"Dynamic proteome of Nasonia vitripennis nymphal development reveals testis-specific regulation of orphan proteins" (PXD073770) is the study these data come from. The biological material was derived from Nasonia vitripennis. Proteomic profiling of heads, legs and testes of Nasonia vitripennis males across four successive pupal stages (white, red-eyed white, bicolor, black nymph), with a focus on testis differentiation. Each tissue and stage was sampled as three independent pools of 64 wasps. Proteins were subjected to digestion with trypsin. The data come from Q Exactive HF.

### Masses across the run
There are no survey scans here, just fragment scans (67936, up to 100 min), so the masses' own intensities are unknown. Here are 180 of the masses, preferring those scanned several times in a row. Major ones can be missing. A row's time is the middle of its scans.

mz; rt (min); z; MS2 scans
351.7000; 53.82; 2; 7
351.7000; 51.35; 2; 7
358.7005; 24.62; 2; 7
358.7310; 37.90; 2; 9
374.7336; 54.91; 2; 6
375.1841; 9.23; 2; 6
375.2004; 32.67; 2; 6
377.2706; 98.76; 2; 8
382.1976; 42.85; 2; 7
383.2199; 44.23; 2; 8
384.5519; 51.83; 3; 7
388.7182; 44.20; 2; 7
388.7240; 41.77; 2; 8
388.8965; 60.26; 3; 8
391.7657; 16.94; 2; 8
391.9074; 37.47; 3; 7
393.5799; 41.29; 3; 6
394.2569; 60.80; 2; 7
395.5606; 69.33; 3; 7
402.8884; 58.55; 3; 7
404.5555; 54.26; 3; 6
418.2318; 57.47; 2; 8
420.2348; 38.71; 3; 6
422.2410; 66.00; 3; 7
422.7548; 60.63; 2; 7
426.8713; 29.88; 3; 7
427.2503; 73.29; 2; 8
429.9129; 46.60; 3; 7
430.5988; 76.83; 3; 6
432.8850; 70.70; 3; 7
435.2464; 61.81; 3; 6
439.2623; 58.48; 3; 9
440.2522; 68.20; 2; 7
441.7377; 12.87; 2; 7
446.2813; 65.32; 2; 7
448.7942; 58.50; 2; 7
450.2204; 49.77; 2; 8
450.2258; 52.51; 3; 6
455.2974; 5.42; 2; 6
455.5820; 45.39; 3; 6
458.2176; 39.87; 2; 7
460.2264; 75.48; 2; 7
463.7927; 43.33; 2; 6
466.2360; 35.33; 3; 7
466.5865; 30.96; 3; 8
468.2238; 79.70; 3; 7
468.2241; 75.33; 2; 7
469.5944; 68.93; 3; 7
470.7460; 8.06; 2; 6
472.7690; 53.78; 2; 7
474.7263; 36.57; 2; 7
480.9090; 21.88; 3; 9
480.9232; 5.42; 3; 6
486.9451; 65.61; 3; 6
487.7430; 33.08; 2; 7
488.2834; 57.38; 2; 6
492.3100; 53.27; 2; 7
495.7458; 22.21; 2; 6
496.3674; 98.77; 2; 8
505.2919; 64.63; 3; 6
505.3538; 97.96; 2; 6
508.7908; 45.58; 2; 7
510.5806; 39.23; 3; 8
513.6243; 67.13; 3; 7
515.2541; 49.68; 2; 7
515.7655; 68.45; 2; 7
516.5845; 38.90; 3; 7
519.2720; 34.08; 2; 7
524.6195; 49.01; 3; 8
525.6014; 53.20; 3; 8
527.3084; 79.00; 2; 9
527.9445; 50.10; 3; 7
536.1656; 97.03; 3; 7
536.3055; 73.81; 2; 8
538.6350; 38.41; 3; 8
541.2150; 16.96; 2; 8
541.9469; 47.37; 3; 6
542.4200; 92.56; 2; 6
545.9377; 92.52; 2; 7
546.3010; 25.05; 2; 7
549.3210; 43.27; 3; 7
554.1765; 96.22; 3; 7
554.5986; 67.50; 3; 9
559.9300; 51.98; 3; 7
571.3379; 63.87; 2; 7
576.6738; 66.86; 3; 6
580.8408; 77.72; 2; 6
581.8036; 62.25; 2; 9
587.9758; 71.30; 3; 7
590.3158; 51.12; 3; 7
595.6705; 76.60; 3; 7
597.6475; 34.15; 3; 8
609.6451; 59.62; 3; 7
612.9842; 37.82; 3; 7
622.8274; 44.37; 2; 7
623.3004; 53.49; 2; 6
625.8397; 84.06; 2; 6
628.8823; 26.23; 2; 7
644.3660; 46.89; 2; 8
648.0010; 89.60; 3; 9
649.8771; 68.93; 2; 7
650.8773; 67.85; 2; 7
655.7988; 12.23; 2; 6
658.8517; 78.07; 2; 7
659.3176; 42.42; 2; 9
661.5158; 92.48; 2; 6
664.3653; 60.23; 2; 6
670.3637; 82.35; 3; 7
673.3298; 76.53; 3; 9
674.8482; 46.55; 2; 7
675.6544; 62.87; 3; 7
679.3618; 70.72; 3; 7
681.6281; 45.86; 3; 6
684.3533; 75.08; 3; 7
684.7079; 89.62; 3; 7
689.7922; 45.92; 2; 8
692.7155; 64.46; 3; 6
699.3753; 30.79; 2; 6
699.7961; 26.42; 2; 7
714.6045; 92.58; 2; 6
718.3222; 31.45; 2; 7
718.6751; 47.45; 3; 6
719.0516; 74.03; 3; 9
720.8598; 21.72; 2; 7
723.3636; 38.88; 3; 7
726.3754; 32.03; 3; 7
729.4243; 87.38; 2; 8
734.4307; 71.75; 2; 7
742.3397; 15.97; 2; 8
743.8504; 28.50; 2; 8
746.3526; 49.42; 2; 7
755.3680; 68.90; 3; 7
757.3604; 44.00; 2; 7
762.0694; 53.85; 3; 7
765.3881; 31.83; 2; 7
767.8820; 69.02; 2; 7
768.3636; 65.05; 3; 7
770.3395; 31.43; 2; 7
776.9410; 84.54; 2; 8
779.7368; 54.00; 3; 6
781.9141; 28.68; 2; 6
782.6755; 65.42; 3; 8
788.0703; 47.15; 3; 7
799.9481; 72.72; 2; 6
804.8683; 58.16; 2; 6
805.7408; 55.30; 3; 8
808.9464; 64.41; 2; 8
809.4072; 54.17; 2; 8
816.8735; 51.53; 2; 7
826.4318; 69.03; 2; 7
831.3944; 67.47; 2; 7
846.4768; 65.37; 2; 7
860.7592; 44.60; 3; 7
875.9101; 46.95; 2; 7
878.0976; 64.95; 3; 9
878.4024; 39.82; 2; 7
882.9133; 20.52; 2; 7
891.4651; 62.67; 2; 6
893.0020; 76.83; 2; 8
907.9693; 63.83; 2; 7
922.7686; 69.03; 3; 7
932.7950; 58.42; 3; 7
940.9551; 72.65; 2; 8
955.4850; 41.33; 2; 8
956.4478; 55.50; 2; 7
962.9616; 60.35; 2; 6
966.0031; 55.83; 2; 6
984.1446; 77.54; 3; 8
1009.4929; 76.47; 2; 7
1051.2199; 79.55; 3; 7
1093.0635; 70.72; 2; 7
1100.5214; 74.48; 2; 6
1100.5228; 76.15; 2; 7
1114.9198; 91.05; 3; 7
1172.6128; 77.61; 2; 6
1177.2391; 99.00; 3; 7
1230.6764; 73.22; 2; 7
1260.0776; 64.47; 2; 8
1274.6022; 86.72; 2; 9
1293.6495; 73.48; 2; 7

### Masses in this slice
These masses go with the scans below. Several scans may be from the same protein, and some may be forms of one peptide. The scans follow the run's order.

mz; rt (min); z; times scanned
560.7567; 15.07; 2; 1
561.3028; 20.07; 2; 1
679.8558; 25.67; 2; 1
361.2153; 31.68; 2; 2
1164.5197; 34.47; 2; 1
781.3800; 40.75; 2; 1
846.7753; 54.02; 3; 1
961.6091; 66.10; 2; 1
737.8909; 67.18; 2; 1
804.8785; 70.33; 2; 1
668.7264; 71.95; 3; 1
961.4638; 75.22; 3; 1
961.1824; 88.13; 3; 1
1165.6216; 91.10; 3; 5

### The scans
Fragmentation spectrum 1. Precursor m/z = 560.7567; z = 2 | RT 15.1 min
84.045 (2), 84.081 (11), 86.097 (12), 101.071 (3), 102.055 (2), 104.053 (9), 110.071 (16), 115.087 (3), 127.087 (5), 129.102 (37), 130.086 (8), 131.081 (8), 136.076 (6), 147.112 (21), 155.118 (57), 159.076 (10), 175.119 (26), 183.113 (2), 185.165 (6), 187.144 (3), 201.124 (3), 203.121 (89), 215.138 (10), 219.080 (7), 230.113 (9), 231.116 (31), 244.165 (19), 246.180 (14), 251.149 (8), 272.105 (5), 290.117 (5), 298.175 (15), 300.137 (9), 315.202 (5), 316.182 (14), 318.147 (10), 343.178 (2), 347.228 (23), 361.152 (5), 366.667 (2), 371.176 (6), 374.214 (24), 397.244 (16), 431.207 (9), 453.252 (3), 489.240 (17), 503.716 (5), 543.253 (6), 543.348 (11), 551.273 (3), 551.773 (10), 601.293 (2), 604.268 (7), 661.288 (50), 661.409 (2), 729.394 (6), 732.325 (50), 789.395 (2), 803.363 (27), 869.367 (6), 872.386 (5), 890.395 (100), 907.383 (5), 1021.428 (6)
Peak annotations:
890.395: y9
203.121: a2
732.325: y7
661.288: y6
231.116: b2
803.363: y8
175.119: y1
374.214: y3
489.240: y4
159.076: int. SA
318.147: b3
104.053: immonium M
300.137: b3-H2O
230.113: int. SAA
131.081: int. SA-CO
604.268: y5
219.080: int. MS
371.176: b4-H2O
1021.428: y10
361.152: int. MSAA
872.386: y9-H2O
290.117: int. MSA
272.105: int. MSA-H2O
101.071: immonium Q
366.667: y7^2
84.045: immonium Q-NH3
Top candidate: VMSAAGDDAQR, 0.99
From: Uncharacterized protein (A0A7M7H122)

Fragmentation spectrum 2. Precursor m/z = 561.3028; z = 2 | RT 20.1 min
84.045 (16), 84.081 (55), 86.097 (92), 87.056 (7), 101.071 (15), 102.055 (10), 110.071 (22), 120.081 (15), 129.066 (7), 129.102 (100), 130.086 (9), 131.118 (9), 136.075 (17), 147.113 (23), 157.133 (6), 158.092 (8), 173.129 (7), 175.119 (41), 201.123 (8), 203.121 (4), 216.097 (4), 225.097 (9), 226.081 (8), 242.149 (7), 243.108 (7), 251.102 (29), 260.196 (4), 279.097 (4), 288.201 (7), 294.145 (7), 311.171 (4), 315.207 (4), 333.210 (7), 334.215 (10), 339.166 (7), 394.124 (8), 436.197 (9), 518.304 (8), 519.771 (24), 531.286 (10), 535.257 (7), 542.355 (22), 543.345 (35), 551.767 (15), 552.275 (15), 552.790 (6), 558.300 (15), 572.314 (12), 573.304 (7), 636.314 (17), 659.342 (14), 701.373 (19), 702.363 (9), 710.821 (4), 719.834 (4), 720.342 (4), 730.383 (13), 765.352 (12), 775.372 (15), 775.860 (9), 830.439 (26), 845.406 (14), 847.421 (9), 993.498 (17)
Peak annotations:
86.097: immonium L/I
84.081: immonium K-NH3
175.119: y1
830.439: y8
993.498: y9
136.075: immonium Y
84.045: immonium E-H2O
102.055: immonium E
531.286: y5
158.092: y1-NH3
573.304: b5-H2O
552.790: p-NH3^2
Top candidate: KYEGIGPTTR, 0.80
From: Uncharacterized protein (A0A7M7Q1Z0), if the peptide is right

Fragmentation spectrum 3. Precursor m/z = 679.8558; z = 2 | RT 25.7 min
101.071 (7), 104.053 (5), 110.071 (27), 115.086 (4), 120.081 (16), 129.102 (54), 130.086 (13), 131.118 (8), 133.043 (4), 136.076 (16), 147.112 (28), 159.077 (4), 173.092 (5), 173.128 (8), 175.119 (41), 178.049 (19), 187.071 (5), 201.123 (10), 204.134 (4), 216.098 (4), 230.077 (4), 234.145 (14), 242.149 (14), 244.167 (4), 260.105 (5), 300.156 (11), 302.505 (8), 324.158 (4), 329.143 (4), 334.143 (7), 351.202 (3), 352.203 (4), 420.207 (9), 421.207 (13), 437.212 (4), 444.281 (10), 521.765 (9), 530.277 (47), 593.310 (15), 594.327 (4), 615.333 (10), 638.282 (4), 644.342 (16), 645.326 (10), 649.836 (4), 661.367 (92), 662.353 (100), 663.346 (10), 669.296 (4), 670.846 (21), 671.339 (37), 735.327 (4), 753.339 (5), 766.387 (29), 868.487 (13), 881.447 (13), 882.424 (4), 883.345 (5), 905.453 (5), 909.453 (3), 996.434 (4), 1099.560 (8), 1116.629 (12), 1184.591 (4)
Peak annotations:
530.277: y8^2
175.119: y1
671.339: p-NH3^2
766.387: y6
110.071: immonium H
670.846: p-H2O^2
120.081: immonium F
136.076: immonium Y
593.310: b5
300.156: b3
521.765: y8-NH3^2
905.453: y7-NH3
1184.591: b10
437.212: b4
Top candidate: LGEHRPFPYSR, 0.85
From: Uncharacterized protein (A0A7M7H122)

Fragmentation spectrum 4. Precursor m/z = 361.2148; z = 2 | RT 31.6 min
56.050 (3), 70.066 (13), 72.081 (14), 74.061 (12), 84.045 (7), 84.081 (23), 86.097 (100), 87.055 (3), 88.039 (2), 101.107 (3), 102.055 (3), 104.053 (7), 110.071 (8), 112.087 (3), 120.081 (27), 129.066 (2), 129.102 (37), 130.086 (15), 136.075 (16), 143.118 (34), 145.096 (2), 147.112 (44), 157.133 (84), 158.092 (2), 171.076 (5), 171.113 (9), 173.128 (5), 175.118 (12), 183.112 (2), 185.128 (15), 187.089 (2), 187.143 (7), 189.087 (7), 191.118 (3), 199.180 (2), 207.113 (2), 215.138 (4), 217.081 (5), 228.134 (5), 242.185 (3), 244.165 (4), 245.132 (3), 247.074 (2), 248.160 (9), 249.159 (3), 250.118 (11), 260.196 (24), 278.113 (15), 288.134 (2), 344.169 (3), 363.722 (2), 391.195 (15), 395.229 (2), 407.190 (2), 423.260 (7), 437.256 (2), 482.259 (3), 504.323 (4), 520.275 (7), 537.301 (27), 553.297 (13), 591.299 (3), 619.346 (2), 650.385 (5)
Peak annotations:
86.097: immonium L/I
157.133: a2
147.112: y1
129.102: y1-H2O
143.118: int. IG-CO
537.301: y5
84.081: immonium K-NH3
136.075: immonium Y
130.086: y1-NH3
185.128: b2
391.195: int. GLGY
171.113: int. IG
520.275: y5-NH3
650.385: y6
228.134: int. GLG
101.107: immonium K
Top candidate: AIGLGYK, 0.30
From: Uncharacterized protein (A0A7M7PW53), if the peptide is right

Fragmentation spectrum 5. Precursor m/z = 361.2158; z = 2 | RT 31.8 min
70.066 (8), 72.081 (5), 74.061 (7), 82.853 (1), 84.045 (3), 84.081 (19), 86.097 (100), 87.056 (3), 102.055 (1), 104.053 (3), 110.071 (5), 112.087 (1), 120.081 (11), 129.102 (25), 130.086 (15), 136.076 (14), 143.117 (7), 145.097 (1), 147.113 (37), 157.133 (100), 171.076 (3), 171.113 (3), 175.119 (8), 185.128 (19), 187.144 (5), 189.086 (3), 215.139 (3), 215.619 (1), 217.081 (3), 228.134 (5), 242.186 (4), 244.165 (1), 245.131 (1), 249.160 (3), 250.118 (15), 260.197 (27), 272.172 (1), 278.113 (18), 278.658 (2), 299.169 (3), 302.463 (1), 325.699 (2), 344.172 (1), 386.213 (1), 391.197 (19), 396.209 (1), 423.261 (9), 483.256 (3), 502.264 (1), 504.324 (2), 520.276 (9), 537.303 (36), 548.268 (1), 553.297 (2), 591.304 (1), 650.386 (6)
Peak annotations: -
Top candidate: unassigned

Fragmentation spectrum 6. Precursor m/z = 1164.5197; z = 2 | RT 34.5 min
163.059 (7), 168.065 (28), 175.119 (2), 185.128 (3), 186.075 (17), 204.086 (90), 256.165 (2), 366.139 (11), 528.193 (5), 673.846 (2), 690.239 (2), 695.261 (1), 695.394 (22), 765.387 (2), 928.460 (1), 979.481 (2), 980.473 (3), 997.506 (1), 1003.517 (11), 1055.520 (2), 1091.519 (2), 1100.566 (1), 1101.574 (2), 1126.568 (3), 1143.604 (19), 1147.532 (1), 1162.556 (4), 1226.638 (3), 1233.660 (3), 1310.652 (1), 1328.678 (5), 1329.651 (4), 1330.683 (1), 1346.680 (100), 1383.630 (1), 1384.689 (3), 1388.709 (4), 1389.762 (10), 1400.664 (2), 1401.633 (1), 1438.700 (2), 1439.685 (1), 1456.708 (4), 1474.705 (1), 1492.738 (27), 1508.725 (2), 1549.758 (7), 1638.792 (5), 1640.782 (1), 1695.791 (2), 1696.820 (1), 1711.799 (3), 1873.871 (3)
Peak annotations: -
Top candidate: unassigned

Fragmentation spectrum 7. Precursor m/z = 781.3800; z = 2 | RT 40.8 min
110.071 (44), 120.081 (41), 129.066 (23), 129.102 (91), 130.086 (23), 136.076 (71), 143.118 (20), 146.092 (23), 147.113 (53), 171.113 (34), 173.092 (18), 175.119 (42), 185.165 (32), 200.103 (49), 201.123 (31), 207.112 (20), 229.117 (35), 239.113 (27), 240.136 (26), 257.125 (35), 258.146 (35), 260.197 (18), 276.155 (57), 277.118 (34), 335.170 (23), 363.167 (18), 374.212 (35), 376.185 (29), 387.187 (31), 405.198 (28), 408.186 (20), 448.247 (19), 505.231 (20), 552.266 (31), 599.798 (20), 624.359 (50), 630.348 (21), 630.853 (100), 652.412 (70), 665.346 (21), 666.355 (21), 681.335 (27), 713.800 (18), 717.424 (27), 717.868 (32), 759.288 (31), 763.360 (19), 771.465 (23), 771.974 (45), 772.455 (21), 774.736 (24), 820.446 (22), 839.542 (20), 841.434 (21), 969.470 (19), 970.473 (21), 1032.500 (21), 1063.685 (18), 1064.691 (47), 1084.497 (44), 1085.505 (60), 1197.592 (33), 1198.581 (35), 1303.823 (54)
Peak annotations:
136.076: immonium Y
1085.505: y10 iso1
624.359: y6
200.103: b3
110.071: immonium H
1084.497: y10
175.119: y1
374.212: y4
1197.592: y11
335.170: a4
129.066: b2
970.473: y9 iso1
969.470: y9
363.167: b4
Top candidate: GAAYLDETDHIAAGR isolated at M+2, 0.99
From: Uncharacterized protein (A0A7M7Q1Z0)

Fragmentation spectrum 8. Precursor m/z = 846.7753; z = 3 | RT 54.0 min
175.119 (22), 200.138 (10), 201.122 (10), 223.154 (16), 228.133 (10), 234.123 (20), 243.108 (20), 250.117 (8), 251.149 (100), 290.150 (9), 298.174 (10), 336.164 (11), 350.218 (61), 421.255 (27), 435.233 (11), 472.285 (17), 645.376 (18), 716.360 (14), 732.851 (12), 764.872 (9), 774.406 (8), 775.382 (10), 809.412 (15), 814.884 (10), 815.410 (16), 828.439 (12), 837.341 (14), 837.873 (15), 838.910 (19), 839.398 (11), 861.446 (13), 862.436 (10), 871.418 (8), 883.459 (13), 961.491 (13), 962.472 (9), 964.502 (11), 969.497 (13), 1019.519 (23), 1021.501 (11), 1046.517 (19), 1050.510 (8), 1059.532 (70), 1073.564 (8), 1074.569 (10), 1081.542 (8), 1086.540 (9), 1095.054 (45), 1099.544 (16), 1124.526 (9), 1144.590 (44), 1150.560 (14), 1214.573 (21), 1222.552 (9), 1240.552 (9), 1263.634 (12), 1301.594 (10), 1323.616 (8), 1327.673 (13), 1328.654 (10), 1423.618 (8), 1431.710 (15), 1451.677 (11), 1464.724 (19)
Peak annotations:
251.149: b2
1059.532: y18^2
350.218: b3
1095.054: y19^2
1144.590: y20^2
421.255: b4
175.119: y1
1214.573: y10
1464.724: y12
645.376: y5
223.154: a2
1099.544: y9
1327.673: y11
961.491: y16^2
861.446: y7
732.851: y12^2
435.233: y3
1086.540: y19-NH3^2
1081.542: y9-H2O
1050.510: y18-H2O^2
774.406: y6
Top candidate: LHVAPVNETLHIDTHSEPIPYR, 0.99
From: Uncharacterized protein (A0A7M7Q1Z0)

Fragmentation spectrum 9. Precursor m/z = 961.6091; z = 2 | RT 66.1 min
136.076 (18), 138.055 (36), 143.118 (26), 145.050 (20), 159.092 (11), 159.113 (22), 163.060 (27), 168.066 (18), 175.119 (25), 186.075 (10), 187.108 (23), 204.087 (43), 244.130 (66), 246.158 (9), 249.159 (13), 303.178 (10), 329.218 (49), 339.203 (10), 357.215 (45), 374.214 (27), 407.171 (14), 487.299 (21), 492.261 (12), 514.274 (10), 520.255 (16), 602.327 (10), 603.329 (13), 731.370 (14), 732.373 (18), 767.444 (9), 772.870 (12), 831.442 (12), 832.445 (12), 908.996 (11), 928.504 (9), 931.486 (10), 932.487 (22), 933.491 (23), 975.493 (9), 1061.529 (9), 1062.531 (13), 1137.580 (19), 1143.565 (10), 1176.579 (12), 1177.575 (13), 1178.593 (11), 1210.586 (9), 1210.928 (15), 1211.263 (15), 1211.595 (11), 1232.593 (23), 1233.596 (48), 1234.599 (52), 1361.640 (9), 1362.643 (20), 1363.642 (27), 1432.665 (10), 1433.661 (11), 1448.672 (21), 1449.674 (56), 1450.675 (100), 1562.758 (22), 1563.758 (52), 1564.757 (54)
Peak annotations: -
Top candidate: unidentified

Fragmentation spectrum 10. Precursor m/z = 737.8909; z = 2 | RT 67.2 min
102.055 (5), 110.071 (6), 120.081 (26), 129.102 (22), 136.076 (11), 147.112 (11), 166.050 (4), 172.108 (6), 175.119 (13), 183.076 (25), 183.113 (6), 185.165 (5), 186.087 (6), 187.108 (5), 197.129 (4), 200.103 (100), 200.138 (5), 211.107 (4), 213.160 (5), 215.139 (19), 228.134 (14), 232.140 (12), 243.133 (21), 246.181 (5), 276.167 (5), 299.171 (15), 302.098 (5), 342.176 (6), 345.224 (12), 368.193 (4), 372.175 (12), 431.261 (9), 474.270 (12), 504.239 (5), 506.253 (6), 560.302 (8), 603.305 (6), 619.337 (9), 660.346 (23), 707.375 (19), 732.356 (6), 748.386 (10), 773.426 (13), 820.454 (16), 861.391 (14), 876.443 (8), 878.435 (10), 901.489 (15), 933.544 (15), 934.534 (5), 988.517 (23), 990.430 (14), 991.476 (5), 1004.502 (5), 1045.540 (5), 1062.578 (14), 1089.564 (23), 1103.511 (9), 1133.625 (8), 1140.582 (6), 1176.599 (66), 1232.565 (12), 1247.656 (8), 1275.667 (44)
Peak annotations:
200.103: b2
1176.599: y10
1275.667: y11
183.076: b2-NH3
660.346: y5
988.517: y8
1089.564: y9
243.133: int. EL
215.139: int. EL-CO
299.171: b3
901.489: y7
175.119: y1
773.426: y6
232.140: y2
474.270: y4
345.224: y3
172.108: a2
187.108: int. VS
102.055: immonium E
368.193: b4-H2O
Top candidate: AQVSTSQLWELGR, 0.90
From: Uncharacterized protein (A0A7M7H122)
Apparently also in the isolation window: LNNAELLFEGQVK, charge 2, m/z 737.90; its peaks: y1 147.112, b2 228.134, y2 246.181, b3 342.176, y4 431.261, y5 560.302, y6 707.375, y7 820.454, y8 933.544, y9 1062.578, y10 1133.625, y11 1247.656

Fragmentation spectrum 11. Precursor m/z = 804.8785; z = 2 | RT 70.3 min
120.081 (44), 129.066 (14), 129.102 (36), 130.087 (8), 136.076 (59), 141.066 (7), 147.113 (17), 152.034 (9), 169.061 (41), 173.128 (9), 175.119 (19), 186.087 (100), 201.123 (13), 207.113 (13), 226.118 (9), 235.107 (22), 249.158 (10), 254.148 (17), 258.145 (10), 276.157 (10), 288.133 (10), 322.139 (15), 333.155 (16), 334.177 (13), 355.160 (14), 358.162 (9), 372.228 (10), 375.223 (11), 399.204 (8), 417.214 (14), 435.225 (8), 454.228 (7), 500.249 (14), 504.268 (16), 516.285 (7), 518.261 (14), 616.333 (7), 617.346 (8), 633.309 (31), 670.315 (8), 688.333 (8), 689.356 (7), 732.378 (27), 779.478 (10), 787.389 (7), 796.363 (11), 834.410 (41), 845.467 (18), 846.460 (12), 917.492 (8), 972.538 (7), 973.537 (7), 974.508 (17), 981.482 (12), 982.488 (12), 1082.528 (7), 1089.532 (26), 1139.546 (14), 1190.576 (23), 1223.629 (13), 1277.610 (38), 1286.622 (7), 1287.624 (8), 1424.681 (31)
Peak annotations:
136.076: immonium Y
120.081: immonium F
834.410: y7
175.119: y1
322.139: b3
1139.546: y10
982.488: y8 iso1
981.482: y8
1287.624: y11 iso1
141.066: b2-H2O
1286.622: y11
1082.528: y9
Top candidate: TGYFGTFPGNYVER isolated at M+1, 0.90
From: Uncharacterized protein (A0A7M7Q1Z0)

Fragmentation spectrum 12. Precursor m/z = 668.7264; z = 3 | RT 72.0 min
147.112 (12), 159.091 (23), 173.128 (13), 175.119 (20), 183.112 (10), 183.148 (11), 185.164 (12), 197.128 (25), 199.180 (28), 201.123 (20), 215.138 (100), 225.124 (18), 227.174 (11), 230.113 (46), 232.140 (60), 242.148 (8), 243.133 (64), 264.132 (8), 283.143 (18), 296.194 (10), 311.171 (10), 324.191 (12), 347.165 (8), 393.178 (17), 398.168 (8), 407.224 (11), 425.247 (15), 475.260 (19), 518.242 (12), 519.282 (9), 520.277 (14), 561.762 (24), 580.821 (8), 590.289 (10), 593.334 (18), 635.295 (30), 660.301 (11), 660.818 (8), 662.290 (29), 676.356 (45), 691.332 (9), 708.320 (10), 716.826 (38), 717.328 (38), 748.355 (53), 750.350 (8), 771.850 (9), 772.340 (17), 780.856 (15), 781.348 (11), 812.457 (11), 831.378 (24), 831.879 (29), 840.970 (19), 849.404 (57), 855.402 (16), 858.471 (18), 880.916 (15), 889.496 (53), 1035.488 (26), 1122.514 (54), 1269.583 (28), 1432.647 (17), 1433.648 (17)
Peak annotations:
889.496: y17^2
199.180: a2
175.119: y1
840.970: y16^2
593.334: y17^3
227.174: b2
812.457: y15^2
519.282: y5
Top candidate: ILPGPNLRPVVTEVVSSAR, 0.90
From: Diacylglycerol kinase (A0A7M7IV36)
Apparently also in the isolation window: ELVTQYFSWTGTDKDGR, charge 3, m/z 668.32; its peaks: y2 232.140, b2 243.133, y3 347.165, y4 475.260, y5 590.289, y6 691.332, y7 748.355, y8 849.404, y10 1122.514, y11 1269.583, y12 1432.647

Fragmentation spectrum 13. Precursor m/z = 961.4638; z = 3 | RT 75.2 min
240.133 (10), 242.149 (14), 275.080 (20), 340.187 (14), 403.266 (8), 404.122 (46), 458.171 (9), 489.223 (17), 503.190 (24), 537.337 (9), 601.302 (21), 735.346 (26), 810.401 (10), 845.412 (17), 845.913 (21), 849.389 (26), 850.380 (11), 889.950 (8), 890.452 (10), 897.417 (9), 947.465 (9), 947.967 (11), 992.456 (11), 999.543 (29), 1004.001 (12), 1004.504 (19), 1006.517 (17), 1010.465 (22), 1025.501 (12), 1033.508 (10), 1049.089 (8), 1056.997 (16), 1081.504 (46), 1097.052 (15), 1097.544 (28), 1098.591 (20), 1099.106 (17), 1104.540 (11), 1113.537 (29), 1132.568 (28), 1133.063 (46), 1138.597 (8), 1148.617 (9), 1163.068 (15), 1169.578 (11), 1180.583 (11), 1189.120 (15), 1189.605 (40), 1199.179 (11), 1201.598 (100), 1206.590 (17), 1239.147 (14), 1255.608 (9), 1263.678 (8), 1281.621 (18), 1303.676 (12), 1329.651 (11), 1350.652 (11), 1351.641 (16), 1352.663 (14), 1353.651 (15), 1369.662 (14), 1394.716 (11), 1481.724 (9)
Peak annotations:
1113.537: y19^2
1056.997: y18^2
1163.068: y20^2
1329.651: b13
240.133: b3-H2O
897.417: y7
1255.608: y22^2
Top candidate: VASDGQVLDTLETSLAEQQHEEAQQR, 0.60
From: Uncharacterized protein (100679671, A0A7M7GF47), if the peptide is right

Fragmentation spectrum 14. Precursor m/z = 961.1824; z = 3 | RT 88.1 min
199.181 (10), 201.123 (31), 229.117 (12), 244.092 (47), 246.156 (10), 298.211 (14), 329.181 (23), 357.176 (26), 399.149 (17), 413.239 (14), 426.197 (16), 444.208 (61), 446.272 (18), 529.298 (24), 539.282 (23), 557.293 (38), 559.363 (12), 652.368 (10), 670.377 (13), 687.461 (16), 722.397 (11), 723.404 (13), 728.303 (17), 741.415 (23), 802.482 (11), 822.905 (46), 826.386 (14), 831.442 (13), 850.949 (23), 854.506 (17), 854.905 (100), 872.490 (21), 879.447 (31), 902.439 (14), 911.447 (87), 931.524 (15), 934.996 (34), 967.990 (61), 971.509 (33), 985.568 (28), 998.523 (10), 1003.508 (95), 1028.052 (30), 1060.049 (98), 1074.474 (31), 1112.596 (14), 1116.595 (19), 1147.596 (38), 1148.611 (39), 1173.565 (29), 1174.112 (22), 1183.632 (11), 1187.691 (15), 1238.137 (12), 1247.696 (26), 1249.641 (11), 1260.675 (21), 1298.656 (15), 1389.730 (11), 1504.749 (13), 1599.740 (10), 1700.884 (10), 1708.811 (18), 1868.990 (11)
Peak annotations: -
Top candidate: no confident match

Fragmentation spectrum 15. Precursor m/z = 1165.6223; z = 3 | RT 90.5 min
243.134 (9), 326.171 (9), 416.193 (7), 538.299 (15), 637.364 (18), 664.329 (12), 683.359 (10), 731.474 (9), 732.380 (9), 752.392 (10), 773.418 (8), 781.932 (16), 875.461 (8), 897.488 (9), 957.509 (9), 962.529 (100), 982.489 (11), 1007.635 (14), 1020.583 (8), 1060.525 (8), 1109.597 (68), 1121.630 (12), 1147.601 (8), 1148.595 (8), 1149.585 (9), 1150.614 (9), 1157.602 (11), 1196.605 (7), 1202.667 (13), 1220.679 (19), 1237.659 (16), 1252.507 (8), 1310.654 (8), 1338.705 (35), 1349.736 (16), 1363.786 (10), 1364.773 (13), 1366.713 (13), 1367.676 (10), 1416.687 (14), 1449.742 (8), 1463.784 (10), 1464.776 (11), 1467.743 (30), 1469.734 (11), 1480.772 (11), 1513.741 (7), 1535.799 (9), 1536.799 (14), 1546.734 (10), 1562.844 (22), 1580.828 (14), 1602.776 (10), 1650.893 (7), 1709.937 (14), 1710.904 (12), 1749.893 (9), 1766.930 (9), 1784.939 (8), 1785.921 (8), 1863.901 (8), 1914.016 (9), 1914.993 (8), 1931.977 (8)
Peak annotations: -
Top candidate: no confident match
Several fragments fit a peptide of similar m/z: SIIGLLQSHATVENVFGFLETQFPIDVSYLR, charge 3, m/z 1165.29; its peaks: y4 538.299, y5 637.364, y6 752.392, y8 962.529, b10 1020.583, y9 1109.597, b11 1121.630, y10 1237.659, y11 1338.705, b13 1349.736, b14 1463.784, y12 1467.743, b15 1562.844, y13 1580.828, b18 1914.016

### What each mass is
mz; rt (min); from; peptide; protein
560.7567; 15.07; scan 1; VMSAAGDDAQR; Uncharacterized protein (A0A7M7H122)
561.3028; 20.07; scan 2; KYEGIGPTTR (uncertain); Uncharacterized protein (A0A7M7Q1Z0), if the peptide is right
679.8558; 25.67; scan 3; LGEHRPFPYSR; Uncharacterized protein (A0A7M7H122)
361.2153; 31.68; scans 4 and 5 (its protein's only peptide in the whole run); AIGLGYK (only a guess); Uncharacterized protein (A0A7M7PW53), if the peptide is right (rests on one peptide)
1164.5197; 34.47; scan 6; not assigned; -
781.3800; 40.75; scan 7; GAAYLDETDHIAAGR isolated at M+2; Uncharacterized protein (A0A7M7Q1Z0)
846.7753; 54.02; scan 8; LHVAPVNETLHIDTHSEPIPYR; Uncharacterized protein (A0A7M7Q1Z0)
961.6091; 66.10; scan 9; not assigned; -
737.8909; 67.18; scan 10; AQVSTSQLWELGR; Uncharacterized protein (A0A7M7H122)
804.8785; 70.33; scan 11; TGYFGTFPGNYVER isolated at M+1; Uncharacterized protein (A0A7M7Q1Z0)
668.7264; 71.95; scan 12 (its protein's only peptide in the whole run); ILPGPNLRPVVTEVVSSAR; Diacylglycerol kinase (A0A7M7IV36) (rests on one peptide)
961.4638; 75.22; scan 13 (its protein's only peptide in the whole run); VASDGQVLDTLETSLAEQQHEEAQQR (uncertain); Uncharacterized protein (A0A7M7GF47), if the peptide is right (rests on one peptide)
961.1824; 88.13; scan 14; not assigned; -
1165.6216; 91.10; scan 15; not assigned; -

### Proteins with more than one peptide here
- Scans 1, 3 and 10: 3 peptides of Uncharacterized protein (A0A7M7H122). These scans cover residues 4-27 and 151-161 of its 235 residues.
- Scans 7, 8 and 11: 3 peptides of Uncharacterized protein (A0A7M7Q1Z0). These scans cover residues 2298-2312, 4588-4609 and 4648-4661 of its 4662 residues. Scan 2 may belong here too.